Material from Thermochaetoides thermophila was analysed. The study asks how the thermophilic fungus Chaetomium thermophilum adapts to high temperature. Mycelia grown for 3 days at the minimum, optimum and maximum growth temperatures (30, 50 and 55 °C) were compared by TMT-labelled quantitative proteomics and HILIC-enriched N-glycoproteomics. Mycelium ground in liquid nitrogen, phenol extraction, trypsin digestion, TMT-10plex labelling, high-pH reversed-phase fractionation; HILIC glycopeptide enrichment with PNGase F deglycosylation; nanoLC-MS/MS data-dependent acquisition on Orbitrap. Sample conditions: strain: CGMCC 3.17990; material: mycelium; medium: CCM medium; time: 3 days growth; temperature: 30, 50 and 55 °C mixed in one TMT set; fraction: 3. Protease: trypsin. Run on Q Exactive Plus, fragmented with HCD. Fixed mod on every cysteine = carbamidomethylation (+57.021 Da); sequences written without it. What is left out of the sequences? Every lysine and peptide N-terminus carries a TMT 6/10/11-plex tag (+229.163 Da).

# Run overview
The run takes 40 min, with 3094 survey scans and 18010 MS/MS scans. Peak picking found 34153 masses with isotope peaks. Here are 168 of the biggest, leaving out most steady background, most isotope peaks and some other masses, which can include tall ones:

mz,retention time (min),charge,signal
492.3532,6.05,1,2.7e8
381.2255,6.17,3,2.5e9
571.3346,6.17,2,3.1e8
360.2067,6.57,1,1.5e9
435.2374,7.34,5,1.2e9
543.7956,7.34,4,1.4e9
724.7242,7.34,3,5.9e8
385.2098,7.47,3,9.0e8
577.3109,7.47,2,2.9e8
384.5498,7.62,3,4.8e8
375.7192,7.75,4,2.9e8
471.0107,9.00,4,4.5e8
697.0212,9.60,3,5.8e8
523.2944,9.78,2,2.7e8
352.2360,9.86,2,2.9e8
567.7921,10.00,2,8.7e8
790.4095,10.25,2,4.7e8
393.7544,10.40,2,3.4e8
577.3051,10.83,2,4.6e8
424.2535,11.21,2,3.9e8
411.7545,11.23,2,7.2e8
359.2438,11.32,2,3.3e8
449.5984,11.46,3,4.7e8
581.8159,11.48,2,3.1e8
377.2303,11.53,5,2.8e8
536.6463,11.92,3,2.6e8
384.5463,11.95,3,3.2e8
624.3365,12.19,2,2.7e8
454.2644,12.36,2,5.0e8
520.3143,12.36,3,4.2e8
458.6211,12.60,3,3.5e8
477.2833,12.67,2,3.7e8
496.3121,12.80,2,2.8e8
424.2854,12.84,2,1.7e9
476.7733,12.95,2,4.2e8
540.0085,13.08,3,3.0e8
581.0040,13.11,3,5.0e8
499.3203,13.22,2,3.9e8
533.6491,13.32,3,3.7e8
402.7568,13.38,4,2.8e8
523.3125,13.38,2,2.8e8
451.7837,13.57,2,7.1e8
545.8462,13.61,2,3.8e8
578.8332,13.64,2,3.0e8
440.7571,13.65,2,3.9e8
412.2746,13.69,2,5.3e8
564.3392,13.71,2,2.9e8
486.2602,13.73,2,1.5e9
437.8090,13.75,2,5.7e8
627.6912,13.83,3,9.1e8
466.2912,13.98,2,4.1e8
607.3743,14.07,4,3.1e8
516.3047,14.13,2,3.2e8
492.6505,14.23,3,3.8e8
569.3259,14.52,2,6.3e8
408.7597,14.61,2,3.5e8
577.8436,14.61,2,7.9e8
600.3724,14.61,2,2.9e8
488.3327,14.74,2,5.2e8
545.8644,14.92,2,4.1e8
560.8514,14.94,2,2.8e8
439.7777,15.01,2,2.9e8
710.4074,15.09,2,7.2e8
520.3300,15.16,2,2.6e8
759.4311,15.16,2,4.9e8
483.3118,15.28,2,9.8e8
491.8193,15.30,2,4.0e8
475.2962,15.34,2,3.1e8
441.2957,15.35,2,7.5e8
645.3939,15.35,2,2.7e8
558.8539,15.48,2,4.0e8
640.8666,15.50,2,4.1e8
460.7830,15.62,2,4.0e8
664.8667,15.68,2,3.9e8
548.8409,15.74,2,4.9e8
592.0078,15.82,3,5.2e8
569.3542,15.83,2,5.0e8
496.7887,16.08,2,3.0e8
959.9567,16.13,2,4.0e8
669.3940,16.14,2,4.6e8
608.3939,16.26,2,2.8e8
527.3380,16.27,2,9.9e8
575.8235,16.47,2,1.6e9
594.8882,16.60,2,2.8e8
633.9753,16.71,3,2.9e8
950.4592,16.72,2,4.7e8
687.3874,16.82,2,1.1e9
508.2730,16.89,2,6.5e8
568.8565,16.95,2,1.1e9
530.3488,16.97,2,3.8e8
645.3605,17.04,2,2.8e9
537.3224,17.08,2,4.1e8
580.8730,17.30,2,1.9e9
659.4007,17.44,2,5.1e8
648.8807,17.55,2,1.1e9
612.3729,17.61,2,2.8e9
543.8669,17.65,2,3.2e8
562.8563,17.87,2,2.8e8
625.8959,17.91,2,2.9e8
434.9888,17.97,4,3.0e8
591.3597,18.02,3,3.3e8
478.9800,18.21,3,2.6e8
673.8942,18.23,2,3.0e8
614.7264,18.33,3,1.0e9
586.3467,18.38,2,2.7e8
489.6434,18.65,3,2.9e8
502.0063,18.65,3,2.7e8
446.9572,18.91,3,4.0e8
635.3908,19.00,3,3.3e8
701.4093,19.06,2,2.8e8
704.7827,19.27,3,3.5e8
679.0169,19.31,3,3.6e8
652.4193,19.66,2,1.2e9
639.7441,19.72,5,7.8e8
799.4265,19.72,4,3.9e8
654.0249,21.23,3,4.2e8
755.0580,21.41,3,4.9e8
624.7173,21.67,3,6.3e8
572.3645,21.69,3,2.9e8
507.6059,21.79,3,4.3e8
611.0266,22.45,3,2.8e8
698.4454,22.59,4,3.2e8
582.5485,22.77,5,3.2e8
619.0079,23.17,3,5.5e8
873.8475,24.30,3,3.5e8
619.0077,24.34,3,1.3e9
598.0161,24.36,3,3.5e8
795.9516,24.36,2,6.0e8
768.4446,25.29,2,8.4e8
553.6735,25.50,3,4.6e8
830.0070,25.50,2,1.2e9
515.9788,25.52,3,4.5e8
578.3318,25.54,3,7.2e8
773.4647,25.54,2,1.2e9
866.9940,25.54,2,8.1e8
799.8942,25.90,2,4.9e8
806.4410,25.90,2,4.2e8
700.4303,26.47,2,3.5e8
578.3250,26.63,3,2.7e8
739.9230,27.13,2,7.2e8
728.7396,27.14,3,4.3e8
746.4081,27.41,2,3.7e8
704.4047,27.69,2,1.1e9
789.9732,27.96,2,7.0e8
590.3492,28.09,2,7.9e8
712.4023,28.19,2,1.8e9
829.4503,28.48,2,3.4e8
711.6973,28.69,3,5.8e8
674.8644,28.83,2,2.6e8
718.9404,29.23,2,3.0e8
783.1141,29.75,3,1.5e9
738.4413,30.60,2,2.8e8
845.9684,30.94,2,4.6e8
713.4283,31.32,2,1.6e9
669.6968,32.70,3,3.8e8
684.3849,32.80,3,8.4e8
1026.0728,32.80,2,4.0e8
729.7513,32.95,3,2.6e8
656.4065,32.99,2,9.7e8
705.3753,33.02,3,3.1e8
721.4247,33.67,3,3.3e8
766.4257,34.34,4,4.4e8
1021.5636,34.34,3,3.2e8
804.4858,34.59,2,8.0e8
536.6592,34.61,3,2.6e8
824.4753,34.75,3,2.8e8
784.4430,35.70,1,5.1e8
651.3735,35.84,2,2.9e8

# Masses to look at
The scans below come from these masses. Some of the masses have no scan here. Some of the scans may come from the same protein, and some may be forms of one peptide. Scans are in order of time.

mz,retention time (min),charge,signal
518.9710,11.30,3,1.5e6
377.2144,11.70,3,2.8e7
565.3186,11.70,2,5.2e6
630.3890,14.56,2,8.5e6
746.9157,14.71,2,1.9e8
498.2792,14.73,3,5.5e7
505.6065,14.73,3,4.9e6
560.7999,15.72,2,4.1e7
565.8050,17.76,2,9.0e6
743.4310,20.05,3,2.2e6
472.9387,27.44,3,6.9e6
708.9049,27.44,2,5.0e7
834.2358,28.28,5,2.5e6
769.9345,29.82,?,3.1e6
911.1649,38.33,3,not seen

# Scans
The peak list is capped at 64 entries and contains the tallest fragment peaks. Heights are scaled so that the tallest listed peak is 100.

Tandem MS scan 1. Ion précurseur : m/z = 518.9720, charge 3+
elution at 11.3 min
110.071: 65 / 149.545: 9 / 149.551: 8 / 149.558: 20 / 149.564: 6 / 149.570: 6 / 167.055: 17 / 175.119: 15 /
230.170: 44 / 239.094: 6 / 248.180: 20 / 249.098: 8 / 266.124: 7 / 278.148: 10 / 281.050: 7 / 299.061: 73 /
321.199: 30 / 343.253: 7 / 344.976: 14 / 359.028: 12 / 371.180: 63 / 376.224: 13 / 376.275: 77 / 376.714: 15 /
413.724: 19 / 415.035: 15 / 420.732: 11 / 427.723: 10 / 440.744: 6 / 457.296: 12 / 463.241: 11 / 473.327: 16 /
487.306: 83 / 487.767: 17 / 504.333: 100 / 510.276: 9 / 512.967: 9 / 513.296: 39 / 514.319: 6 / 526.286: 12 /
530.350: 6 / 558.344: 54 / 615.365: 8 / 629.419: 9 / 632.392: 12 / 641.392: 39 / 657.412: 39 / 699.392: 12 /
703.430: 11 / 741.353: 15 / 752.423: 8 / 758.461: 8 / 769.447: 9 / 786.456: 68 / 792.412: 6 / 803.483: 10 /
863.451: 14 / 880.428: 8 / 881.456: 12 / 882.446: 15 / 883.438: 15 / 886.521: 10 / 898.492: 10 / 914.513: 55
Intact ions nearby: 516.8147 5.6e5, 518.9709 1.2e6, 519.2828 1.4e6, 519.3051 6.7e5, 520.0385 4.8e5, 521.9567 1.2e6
Fragment assignments: y1 at 376.275; y2 at 504.333; y3 at 641.392; y3(2+) at 321.199; y4 at 769.447; y5 at 898.492; b1 at 343.253; b2 at 457.296; b3 at 558.344; b4 at 657.412; b5 at 786.456; b6 at 914.513; b7(2+) at 526.286; y2-NH3 at 487.306; y4-NH3 at 752.423; y4-NH3(2+) at 376.714; y5-H2O(2+) at 440.744; a3 at 530.350; a4 at 629.419; a5 at 758.461; a6 at 886.521; precursor-H2O(3+) at 512.967; precursor-NH3(3+) at 513.296; internal QH at 266.124; imm. H at 110.071; intact tag at 230.170
Putative IDs:
1) LNTVEQHQK (0.99)
Source protein: Rhodanese domain-containing protein (CTHT_0022760, G0S4G8, Chaetomium thermophilum)

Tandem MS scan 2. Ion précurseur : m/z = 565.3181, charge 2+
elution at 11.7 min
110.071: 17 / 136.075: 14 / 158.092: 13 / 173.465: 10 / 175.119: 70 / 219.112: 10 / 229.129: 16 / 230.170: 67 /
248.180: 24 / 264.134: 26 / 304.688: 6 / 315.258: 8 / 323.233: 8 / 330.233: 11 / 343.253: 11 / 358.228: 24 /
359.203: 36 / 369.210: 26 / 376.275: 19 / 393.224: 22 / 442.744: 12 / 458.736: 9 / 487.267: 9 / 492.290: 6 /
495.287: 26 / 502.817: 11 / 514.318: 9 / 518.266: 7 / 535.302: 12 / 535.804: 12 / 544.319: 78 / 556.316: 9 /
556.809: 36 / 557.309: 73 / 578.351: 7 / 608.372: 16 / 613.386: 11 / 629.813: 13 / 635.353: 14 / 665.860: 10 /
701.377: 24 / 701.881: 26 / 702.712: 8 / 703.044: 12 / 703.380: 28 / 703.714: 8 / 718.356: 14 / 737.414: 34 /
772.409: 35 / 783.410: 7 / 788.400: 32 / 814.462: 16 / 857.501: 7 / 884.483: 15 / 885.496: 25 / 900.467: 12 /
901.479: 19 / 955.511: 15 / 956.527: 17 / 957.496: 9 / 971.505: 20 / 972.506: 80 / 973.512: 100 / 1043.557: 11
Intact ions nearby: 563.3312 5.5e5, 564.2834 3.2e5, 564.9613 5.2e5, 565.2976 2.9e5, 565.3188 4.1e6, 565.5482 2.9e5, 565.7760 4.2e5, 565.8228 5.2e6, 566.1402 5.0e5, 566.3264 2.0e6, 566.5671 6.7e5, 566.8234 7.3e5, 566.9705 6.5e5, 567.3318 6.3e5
Fragment assignments: y1 at 175.119; y3 at 393.224; y5 at 635.353; y6 at 772.409; b1 at 358.228; b2 at 495.287; b3 at 608.372; b4 at 737.414; b4(2+) at 369.210; b5 at 884.483; b5(2+) at 442.744; b6 at 955.511; y1-NH3 at 158.092; y2-NH3 at 229.129; a1 at 330.233; precursor-H2O(2+) at 556.316; precursor-NH3(2+) at 556.809; imm. H at 110.071; intact tag at 230.170
Putative IDs:
1) QHLEFAR (0.99)
Source protein: Small ribosomal subunit protein uS10m (CTHT_0022500, G0S4E2, Chaetomium thermophilum)

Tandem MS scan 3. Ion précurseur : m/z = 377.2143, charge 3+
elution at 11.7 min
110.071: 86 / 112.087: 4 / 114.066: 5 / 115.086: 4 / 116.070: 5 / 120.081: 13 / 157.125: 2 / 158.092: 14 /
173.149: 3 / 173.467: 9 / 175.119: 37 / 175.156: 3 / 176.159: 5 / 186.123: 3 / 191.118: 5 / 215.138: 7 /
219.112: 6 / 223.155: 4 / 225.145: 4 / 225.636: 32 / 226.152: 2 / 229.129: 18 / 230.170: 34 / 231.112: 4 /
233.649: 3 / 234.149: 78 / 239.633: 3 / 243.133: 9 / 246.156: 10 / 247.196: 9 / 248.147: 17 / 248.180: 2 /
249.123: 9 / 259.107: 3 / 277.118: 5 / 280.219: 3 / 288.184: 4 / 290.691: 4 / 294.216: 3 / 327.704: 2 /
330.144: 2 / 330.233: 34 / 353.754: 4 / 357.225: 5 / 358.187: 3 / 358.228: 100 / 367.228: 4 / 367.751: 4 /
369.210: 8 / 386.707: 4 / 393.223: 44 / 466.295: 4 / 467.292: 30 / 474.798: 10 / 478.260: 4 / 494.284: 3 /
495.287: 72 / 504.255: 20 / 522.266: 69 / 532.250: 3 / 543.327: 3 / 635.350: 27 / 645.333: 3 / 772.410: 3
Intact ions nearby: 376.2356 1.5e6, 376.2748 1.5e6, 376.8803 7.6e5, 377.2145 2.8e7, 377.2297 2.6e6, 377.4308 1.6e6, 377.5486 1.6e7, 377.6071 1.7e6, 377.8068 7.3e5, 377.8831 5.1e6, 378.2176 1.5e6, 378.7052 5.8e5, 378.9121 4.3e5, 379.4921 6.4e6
The same neutral mass as scan 2, in a different charge state and at about the same time. Shared peaks include scan 2's b1, b2, b4(2+), y1, y3, y5 and y6.
Fragment assignments: y1 at 175.119; y2 at 246.156; y3 at 393.223; y4 at 522.266; y5 at 635.350; y6 at 772.410; y6(2+) at 386.707; b1 at 358.228; b2 at 495.287; b2(2+) at 248.147; b4(2+) at 369.210; b6(2+) at 478.260; y1-NH3 at 158.092; y2-NH3 at 229.129; y4-H2O at 504.255; b2-NH3(2+) at 239.633; a1 at 330.233; a2 at 467.292; internal FA-CO at 191.118; internal LE-CO at 215.138; internal FA at 219.112; internal LE at 243.133; internal EF-CO at 249.123; internal EF-H2O at 259.107; internal EF at 277.118; imm. H at 110.071; imm. R-NH3 at 112.087; imm. F at 120.081; intact tag at 230.170
Putative IDs:
1) QHLEFAR (0.99)
Source protein: Small ribosomal subunit protein uS10m (CTHT_0022500, G0S4E2, Chaetomium thermophilum)

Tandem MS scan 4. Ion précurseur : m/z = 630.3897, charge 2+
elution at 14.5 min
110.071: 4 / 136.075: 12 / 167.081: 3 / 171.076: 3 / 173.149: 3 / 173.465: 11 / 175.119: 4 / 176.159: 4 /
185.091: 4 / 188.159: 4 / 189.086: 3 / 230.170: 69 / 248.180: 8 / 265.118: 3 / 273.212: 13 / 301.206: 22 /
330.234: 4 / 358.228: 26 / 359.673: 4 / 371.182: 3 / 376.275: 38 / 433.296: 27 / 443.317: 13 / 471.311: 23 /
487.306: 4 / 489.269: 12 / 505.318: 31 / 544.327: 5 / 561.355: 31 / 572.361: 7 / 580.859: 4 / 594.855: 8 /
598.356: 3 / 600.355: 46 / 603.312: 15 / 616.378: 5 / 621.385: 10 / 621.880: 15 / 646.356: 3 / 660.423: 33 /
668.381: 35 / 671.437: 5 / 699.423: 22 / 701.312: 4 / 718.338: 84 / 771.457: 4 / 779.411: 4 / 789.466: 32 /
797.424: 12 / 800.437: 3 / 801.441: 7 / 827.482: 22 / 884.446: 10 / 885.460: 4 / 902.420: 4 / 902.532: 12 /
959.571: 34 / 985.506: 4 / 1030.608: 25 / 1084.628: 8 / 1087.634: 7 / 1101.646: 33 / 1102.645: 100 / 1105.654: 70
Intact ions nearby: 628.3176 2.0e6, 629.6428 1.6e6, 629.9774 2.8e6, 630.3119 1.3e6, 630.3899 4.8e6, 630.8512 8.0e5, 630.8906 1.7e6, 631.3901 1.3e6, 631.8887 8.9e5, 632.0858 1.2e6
Fragment assignments: y1 at 376.275; y2 at 433.296; y3 at 561.355; y4 at 660.423; y5 at 789.466; y7 at 959.571; b1 at 301.206; b2 at 358.228; b3 at 471.311; b4 at 600.355; b5 at 699.423; b6 at 827.482; y3-NH3 at 544.327; y5-H2O at 771.457; a1 at 273.212; a2 at 330.234; a3 at 443.317; a4 at 572.361; precursor-H2O(2+) at 621.385; precursor-NH3(2+) at 621.880; intact tag at 230.170
Putative IDs:
1) AGIEVQGK (0.99)
Source protein: Small ribosomal subunit protein uS10m (CTHT_0022500, G0S4E2, Chaetomium thermophilum)

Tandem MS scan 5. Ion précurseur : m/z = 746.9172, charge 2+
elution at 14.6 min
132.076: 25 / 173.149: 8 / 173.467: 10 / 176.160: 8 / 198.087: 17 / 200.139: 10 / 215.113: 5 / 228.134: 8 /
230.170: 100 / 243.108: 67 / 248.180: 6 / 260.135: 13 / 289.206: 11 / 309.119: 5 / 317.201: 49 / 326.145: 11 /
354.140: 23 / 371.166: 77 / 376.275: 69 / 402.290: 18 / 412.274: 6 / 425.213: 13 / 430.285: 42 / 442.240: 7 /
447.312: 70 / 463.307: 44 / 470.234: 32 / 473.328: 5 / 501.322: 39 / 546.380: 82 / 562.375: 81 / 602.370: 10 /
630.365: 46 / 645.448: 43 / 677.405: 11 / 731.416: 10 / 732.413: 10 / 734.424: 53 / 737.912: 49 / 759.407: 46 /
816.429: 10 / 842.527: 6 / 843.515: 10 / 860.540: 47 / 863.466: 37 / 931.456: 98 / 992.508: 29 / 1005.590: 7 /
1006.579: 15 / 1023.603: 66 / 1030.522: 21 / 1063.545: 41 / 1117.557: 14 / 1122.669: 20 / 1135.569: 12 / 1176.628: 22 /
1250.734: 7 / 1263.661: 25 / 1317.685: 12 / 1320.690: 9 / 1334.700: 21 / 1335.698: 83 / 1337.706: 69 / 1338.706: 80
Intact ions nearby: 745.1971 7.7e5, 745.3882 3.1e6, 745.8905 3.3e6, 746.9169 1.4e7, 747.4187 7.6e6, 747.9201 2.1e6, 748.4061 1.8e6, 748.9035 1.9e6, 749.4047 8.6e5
Fragment assignments: y1 at 376.275; y2 at 463.307; y3 at 562.375; y4 at 677.405; y5 at 734.424; y6 at 863.466; y7 at 992.508; y8 at 1063.545; y9 at 1176.628; b1 at 317.201; b2 at 430.285; b3 at 501.322; b4 at 630.365; b5 at 759.407; b6 at 816.429; b7 at 931.456; b8 at 1030.522; b9 at 1117.557; b2-H2O at 412.274; a1 at 289.206; a2 at 402.290; a3 at 473.328; a4 at 602.370; a5 at 731.416; precursor-H2O(2+) at 737.912; intact tag at 230.170
Putative IDs:
1) SLAEEGDVSK (0.99)
Source protein: Putative GTP-binding protein (CTHT_0004810, G0RXZ2, Chaetomium thermophilum)

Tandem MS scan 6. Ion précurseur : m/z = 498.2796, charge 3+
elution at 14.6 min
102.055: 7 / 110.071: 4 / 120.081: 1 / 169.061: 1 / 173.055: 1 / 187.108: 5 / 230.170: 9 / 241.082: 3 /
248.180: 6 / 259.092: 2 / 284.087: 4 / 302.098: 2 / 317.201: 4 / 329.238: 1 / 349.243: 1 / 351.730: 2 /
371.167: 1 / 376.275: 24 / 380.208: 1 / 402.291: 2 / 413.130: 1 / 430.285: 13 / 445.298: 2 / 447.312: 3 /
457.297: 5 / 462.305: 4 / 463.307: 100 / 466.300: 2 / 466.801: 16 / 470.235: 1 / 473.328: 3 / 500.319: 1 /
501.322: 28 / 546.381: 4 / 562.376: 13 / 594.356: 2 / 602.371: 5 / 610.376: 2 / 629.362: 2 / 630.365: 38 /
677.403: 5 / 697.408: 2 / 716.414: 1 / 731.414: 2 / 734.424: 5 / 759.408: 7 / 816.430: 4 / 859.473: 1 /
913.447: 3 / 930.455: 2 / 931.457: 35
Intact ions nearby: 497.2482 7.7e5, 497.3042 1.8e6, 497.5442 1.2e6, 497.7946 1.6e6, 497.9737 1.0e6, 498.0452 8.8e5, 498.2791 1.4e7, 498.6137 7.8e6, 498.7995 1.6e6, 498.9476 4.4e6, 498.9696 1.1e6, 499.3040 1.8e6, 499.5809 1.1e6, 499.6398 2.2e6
The same neutral mass as scan 5, in a different charge state and at about the same time. The peaks in common include that scan's b5, b6, b7, y1, y2, y3, y4 and y5.
Fragment assignments: y1 at 376.275; y2 at 463.307; y3 at 562.376; y4 at 677.403; y5 at 734.424; b1 at 317.201; b2 at 430.285; b3 at 501.322; b4 at 630.365; b5 at 759.408; b6 at 816.430; b7 at 931.457; y2-H2O at 445.298; y5-H2O at 716.414; b7-H2O at 913.447; a2 at 402.291; a3 at 473.328; a4 at 602.371; a5 at 731.414; internal GD at 173.055; internal VS at 187.108; internal EE-H2O at 241.082; internal EE at 259.092; internal EGD-H2O at 284.087; internal EGD at 302.098; imm. E at 102.055; intact tag at 230.170
Putative IDs:
1) SLAEEGDVSK (0.99)
Source protein: Putative GTP-binding protein (CTHT_0004810, G0RXZ2, Chaetomium thermophilum)

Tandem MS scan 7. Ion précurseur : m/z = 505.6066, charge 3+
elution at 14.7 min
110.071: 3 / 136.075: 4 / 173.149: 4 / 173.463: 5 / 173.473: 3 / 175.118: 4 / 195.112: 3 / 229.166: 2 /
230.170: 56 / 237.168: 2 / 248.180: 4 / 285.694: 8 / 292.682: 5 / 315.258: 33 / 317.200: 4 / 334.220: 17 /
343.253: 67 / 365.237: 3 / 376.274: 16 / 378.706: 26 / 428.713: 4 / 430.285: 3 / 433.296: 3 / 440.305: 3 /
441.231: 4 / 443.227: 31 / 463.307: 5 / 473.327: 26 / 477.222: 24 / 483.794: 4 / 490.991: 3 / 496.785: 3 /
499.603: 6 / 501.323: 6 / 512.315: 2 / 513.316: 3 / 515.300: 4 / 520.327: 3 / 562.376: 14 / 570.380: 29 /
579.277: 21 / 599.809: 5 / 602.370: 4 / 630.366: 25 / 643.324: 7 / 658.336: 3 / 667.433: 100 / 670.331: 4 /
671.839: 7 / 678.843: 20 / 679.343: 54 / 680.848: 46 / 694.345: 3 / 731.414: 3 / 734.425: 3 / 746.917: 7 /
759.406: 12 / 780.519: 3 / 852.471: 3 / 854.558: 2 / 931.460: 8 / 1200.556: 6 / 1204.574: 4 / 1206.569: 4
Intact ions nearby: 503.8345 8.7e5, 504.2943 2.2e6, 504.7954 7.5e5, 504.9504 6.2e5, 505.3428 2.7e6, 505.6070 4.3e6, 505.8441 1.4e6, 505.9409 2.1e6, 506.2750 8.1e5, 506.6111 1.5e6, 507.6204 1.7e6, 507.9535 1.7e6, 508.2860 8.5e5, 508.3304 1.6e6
Compared with scan 5, this peptide measures about 21.98 Da heavier. The peaks in common include that scan's b1, b2, b3, b4, b5, y1, y2 and y3.
Fragment assignments: y1 at 376.274; y2 at 463.307; y3 at 562.376; y5(2+) at 378.706; y6(2+) at 443.227; y9(2+) at 599.809; b1 at 317.200; b2 at 430.285; b3 at 501.323; b4 at 630.366; b5 at 759.406; a3 at 473.327; a4 at 602.370; a5 at 731.414; precursor-H2O(3+) at 499.603; intact tag at 230.170
Putative IDs:
1) SLAEEGDVSK + a sodium ion in place of a proton (+21.982 Da) (site open) (0.90)
Source protein: Putative GTP-binding protein (CTHT_0004810, G0RXZ2, Chaetomium thermophilum)

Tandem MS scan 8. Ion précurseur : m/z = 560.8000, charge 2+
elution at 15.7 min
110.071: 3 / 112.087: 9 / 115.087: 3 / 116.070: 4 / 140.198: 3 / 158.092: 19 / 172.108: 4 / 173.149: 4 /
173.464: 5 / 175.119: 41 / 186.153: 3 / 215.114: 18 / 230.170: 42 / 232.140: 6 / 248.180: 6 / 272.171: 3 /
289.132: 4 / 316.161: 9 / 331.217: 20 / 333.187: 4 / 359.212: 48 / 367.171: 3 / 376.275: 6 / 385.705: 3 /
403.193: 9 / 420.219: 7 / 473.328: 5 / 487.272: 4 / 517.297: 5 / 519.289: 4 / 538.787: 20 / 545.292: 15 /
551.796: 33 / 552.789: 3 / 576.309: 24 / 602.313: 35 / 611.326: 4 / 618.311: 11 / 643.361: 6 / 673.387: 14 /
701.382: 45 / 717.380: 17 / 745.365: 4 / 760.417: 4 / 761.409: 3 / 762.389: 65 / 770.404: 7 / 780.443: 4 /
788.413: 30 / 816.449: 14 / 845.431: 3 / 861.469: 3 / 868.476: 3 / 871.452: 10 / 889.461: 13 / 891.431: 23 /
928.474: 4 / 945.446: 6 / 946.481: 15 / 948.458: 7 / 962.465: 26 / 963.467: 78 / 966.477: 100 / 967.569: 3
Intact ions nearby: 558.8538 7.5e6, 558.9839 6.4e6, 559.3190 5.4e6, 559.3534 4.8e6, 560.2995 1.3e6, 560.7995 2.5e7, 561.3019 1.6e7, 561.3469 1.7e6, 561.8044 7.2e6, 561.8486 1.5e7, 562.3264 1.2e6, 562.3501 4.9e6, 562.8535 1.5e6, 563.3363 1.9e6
Fragment assignments: y1 at 175.119; y2 at 232.140; y3 at 333.187; y4 at 420.219; y5 at 519.289; y6 at 576.309; y7 at 762.389; b1 at 359.212; b2 at 545.292; b3 at 602.313; b4 at 701.382; b5 at 788.413; b6 at 889.461; b7 at 946.481; y1-NH3 at 158.092; y2-NH3 at 215.114; y3-NH3 at 316.161; y4-NH3 at 403.193; y7-NH3 at 745.365; b5-H2O at 770.404; b6-H2O at 871.452; b7-H2O at 928.474; a1 at 331.217; a2 at 517.297; a4 at 673.387; a5 at 760.417; a6 at 861.469; precursor-H2O(2+) at 551.796; imm. R-NH3 at 112.087; intact tag at 230.170
Putative IDs:
1) EWGVSTGR (0.99)
Source protein: Adenylosuccinate synthetase (CTHT_0026290, G0S6I0, Chaetomium thermophilum)

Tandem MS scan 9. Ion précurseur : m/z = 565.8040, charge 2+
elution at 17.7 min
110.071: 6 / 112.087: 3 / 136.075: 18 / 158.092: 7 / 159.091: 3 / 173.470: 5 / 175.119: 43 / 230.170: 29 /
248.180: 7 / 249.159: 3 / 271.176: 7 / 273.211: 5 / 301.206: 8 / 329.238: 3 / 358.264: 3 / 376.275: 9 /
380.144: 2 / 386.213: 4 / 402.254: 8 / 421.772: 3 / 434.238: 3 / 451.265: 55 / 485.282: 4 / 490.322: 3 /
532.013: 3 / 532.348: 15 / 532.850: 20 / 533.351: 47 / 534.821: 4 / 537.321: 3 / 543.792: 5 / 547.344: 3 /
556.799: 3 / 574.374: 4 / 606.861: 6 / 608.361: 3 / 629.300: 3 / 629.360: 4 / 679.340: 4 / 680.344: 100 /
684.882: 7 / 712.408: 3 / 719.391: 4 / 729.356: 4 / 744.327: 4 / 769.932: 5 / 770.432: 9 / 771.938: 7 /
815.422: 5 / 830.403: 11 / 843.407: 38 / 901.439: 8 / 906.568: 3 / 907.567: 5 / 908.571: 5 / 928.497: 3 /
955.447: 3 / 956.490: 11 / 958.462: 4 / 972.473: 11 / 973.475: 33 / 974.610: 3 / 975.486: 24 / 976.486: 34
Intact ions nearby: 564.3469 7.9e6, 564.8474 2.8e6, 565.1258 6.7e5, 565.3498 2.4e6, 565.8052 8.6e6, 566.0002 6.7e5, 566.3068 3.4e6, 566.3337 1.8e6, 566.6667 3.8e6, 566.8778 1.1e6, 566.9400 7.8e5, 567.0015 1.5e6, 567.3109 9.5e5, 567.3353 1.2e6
Fragment assignments: y1 at 175.119; y3 at 451.265; y5 at 729.356; y6 at 830.403; b1 at 301.206; b2 at 402.254; b4 at 680.344; b5 at 843.407; b6 at 956.490; y1-NH3 at 158.092; y2-NH3 at 271.176; y3-NH3 at 434.238; a1 at 273.211; a3 at 537.321; a6 at 928.497; precursor-H2O(2+) at 556.799; internal TYD at 380.144; imm. R-NH3 at 112.087; imm. Y at 136.075; intact tag at 230.170
Putative IDs:
1) ATYDYLR (0.95)
Source protein: Vacuolar protein sorting-associated protein 29 (CTHT_0002370, G0RZB5, Chaetomium thermophilum)

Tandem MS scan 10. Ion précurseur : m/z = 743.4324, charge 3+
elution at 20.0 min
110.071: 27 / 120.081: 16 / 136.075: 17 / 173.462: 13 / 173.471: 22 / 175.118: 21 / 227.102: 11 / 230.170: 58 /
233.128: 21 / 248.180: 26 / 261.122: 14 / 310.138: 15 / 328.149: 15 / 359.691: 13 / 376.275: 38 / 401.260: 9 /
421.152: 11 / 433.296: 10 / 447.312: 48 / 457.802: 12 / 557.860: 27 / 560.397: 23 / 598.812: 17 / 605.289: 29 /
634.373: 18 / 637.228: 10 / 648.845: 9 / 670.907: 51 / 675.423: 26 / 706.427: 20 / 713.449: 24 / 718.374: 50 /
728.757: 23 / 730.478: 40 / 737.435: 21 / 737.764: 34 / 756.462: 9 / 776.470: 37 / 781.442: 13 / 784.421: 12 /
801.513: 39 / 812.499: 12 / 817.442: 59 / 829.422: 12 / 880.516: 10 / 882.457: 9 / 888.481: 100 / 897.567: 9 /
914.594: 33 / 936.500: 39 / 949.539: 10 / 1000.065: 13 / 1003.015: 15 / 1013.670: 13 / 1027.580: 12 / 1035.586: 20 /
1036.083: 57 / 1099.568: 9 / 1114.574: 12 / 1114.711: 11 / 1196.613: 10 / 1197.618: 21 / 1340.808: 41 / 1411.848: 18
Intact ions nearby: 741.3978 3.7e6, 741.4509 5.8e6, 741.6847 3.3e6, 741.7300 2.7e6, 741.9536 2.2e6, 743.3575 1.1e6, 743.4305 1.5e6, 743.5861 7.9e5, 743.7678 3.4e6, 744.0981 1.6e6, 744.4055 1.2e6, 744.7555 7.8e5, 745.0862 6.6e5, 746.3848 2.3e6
Fragment assignments: y1 at 175.118; y4 at 730.478; y5 at 801.513; y5(2+) at 401.260; y6 at 914.594; y6(2+) at 457.802; y7 at 1013.670; y8 at 1114.711; y8(2+) at 557.860; y10 at 1340.808; y10(2+) at 670.907; y11 at 1411.848; y11(2+) at 706.427; y13(2+) at 812.499; y15(2+) at 949.539; b3 at 605.289; b4 at 718.374; b5 at 817.442; b6 at 888.481; b8 at 1114.574; b15(2+) at 1027.580; y4-NH3 at 713.449; y6-NH3 at 897.567; b9-H2O at 1197.618; precursor-H2O(3+) at 737.435; internal PE at 227.102; internal PET-H2O at 310.138; internal PET at 328.149; intact tag at 230.170; precursor-H2O(3+)+i at 737.764
Putative IDs:
1) TNCLVAPETVIAPTKR (0.99)
Source protein: Small ribosomal subunit protein uS10m (CTHT_0022500, G0S4E2, Chaetomium thermophilum)

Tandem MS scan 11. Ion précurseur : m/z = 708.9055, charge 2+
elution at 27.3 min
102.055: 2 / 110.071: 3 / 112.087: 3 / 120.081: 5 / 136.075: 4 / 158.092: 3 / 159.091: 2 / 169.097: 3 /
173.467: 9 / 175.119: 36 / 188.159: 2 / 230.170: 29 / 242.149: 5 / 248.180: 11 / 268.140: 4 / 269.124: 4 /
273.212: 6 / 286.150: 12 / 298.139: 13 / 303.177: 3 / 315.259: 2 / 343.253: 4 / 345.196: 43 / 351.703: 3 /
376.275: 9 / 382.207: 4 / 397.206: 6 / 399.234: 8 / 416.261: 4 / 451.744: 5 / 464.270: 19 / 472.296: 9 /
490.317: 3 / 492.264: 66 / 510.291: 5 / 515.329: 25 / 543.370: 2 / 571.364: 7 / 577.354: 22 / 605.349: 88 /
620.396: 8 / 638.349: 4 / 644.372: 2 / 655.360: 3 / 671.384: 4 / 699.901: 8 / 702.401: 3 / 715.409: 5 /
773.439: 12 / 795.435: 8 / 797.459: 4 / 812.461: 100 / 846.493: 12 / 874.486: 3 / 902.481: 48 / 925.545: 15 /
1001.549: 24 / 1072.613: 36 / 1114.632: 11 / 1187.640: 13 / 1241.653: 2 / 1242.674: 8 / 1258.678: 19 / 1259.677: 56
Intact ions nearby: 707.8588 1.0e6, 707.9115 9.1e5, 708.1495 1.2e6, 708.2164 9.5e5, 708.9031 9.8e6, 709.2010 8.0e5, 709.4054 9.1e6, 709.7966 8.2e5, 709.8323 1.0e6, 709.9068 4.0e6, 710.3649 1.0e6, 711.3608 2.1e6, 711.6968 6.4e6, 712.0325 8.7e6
Fragment assignments: y1 at 175.119; y2 at 303.177; y3 at 416.261; y4 at 515.329; y5 at 644.372; y6 at 715.409; y7 at 812.461; y8 at 925.545; y9 at 1072.613; b1 at 345.196; b2 at 492.264; b3 at 605.349; b4 at 702.401; b5 at 773.439; b6 at 902.481; b7 at 1001.549; b8 at 1114.632; y1-NH3 at 158.092; y2-NH3 at 286.150; y3-NH3 at 399.234; y7-NH3 at 795.435; a2 at 464.270; a3 at 577.354; a6 at 874.486; precursor-H2O(2+) at 699.901; internal PA at 169.097; internal LQ at 242.149; internal PAE at 298.139; internal PAEV at 397.206; internal PAEVL at 510.291; internal PAEVLQ at 638.349; imm. E at 102.055; imm. R-NH3 at 112.087; imm. F at 120.081; intact tag at 230.170
Putative IDs:
1) DFIPAEVLQR (0.99)
Source protein: Ubiquitin-like domain-containing protein (CTHT_0006060, G0RYB1, Chaetomium thermophilum)

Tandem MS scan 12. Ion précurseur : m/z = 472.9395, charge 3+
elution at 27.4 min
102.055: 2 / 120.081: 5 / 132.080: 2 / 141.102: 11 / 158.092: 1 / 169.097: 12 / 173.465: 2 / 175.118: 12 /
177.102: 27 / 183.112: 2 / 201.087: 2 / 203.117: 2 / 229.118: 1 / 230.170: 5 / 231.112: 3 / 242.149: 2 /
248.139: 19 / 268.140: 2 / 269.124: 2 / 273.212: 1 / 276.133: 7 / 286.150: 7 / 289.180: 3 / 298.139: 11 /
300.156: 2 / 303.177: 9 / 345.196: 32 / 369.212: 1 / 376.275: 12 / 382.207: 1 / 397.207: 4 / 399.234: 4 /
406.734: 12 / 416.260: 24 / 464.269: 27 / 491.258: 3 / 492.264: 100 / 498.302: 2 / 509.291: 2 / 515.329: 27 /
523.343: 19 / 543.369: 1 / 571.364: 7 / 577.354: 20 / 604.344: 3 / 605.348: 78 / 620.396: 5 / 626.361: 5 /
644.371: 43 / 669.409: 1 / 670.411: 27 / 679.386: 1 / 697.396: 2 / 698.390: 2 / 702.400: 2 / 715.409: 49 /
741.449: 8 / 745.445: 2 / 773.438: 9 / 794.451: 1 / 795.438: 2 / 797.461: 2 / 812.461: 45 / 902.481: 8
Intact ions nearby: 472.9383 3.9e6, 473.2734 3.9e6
Same neutral mass as scan 11, in a different charge state and at about the same time. Shared peaks include that scan's b6, y1, y2, y3, y4, y5, y6 and y7.
Fragment assignments: y1 at 175.118; y2 at 303.177; y3 at 416.260; y4 at 515.329; y5 at 644.371; y6 at 715.409; y7 at 812.461; y7(2+) at 406.734; b1 at 345.196; b2 at 492.264; b3 at 605.348; b4 at 702.400; b5 at 773.438; b6 at 902.481; y1-NH3 at 158.092; y2-NH3 at 286.150; y3-NH3 at 399.234; y4-NH3 at 498.302; y5-H2O at 626.361; y6-H2O at 697.396; y7-H2O at 794.451; y7-NH3 at 795.438; a2 at 464.269; a3 at 577.354; a5 at 745.445; internal PA-CO at 141.102; internal PA at 169.097; internal AE at 201.087; internal EV at 229.118; internal LQ at 242.149; internal PAE at 298.139; internal AEV at 300.156; internal PAEV at 397.207; imm. E at 102.055; imm. F at 120.081; intact tag at 230.170
Putative IDs:
1) DFIPAEVLQR (0.99)
Source protein: Ubiquitin-like domain-containing protein (CTHT_0006060, G0RYB1, Chaetomium thermophilum)

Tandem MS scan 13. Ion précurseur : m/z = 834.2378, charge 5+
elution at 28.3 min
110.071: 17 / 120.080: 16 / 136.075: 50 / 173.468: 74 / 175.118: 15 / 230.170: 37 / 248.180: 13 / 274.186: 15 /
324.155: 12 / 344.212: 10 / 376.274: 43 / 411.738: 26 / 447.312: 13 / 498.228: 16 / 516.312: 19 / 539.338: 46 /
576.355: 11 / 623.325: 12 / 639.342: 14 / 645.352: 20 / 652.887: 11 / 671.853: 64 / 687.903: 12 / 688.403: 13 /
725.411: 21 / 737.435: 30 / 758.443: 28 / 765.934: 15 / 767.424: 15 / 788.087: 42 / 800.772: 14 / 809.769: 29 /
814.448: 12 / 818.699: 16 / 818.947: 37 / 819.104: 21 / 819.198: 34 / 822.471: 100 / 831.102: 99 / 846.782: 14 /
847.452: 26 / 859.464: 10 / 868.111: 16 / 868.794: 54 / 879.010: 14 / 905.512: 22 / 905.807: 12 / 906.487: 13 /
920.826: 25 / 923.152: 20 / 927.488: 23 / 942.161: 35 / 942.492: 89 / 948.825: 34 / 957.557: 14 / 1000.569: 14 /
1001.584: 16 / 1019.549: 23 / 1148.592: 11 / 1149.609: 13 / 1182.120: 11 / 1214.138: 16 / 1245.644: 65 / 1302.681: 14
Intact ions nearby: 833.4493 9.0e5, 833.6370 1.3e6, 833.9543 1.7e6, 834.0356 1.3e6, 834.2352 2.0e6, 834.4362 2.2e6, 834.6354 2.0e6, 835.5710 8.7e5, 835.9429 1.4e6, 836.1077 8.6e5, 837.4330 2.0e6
Fragment assignments: y1 at 175.118; y2 at 274.186; y4 at 516.312; y5 at 645.352; y6 at 758.443; y7 at 905.512; y8 at 1019.549; y9 at 1148.592; y10 at 1245.644; y10(2+) at 623.325; y11(2+) at 671.853; b9(2+) at 652.887; b11(2+) at 765.934; b18(3+) at 788.087; b19(3+) at 831.102; b20(2+) at 1302.681; b20(3+) at 868.794; b21(3+) at 923.152; b22(3+) at 942.161; internal PPE at 324.155; imm. H at 110.071; imm. F at 120.080; imm. Y at 136.075; intact tag at 230.170; b22(3+)+i at 942.492
Putative IDs:
1) LHRPIM[+15.9949]PTLPESRPQTFDEIYGPPENFLEIEVR as its M+1 isotope (0.95)
Source protein: Sorting nexin-3 (CTHT_0011560, G0S0X3, Chaetomium thermophilum)

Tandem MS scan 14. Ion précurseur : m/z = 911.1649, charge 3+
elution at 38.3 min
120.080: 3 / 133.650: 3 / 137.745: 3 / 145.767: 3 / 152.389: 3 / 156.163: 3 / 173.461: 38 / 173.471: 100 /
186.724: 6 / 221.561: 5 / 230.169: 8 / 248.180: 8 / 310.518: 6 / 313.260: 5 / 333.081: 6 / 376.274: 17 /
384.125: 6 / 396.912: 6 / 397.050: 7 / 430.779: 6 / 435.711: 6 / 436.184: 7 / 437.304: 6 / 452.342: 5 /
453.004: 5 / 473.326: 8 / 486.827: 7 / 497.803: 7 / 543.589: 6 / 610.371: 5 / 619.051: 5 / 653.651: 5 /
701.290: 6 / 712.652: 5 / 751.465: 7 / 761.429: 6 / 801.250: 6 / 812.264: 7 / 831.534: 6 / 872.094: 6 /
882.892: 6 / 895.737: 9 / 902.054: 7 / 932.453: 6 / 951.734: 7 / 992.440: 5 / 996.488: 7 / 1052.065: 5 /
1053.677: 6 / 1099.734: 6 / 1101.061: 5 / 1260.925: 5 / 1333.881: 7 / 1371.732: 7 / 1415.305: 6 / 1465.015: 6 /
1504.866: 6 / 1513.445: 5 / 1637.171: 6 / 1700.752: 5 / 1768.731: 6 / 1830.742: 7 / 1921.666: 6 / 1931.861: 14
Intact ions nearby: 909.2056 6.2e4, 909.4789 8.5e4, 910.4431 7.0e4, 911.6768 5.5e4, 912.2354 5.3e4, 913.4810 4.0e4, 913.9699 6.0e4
Fragment assignments: -
Putative IDs: no peptide assigned

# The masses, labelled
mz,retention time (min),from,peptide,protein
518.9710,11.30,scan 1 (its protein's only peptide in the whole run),LNTVEQHQK,Rhodanese domain-containing protein (G0S4G8) (rests on one peptide)
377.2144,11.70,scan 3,QHLEFAR,Small ribosomal subunit protein uS10m (G0S4E2)
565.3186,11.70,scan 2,QHLEFAR,Small ribosomal subunit protein uS10m (G0S4E2)
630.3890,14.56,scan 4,AGIEVQGK,Small ribosomal subunit protein uS10m (G0S4E2)
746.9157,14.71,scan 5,SLAEEGDVSK,Putative GTP-binding protein (G0RXZ2)
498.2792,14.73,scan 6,SLAEEGDVSK,Putative GTP-binding protein (G0RXZ2)
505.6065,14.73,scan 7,SLAEEGDVSK with a sodium ion in place of a proton (+21.982 Da); the site is not settled,Putative GTP-binding protein (G0RXZ2)
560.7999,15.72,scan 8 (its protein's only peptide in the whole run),EWGVSTGR,Adenylosuccinate synthetase (G0S6I0) (rests on one peptide)
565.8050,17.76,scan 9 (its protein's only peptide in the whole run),ATYDYLR,Vacuolar protein sorting-associated protein 29 (G0RZB5) (rests on one peptide)
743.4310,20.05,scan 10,TNCLVAPETVIAPTKR,Small ribosomal subunit protein uS10m (G0S4E2)
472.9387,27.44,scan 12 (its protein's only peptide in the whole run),DFIPAEVLQR,Ubiquitin-like domain-containing protein (G0RYB1) (rests on one peptide)
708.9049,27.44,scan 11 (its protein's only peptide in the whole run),DFIPAEVLQR,Ubiquitin-like domain-containing protein (G0RYB1) (rests on one peptide)
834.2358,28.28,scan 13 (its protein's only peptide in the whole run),LHRPIM[+15.9949]PTLPESRPQTFDEIYGPPENFLEIEVR as its M+1 isotope,Sorting nexin-3 (G0S0X3) (rests on one peptide)
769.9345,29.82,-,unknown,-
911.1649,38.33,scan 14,unknown,-

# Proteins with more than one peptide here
- Scans 2, 3, 4 and 10: 3 peptides of Small ribosomal subunit protein uS10m (CTHT_0022500, G0S4E2, Chaetomium thermophilum). These scans cover residues 339-346, 528-534 and 546-561 of its 711 residues.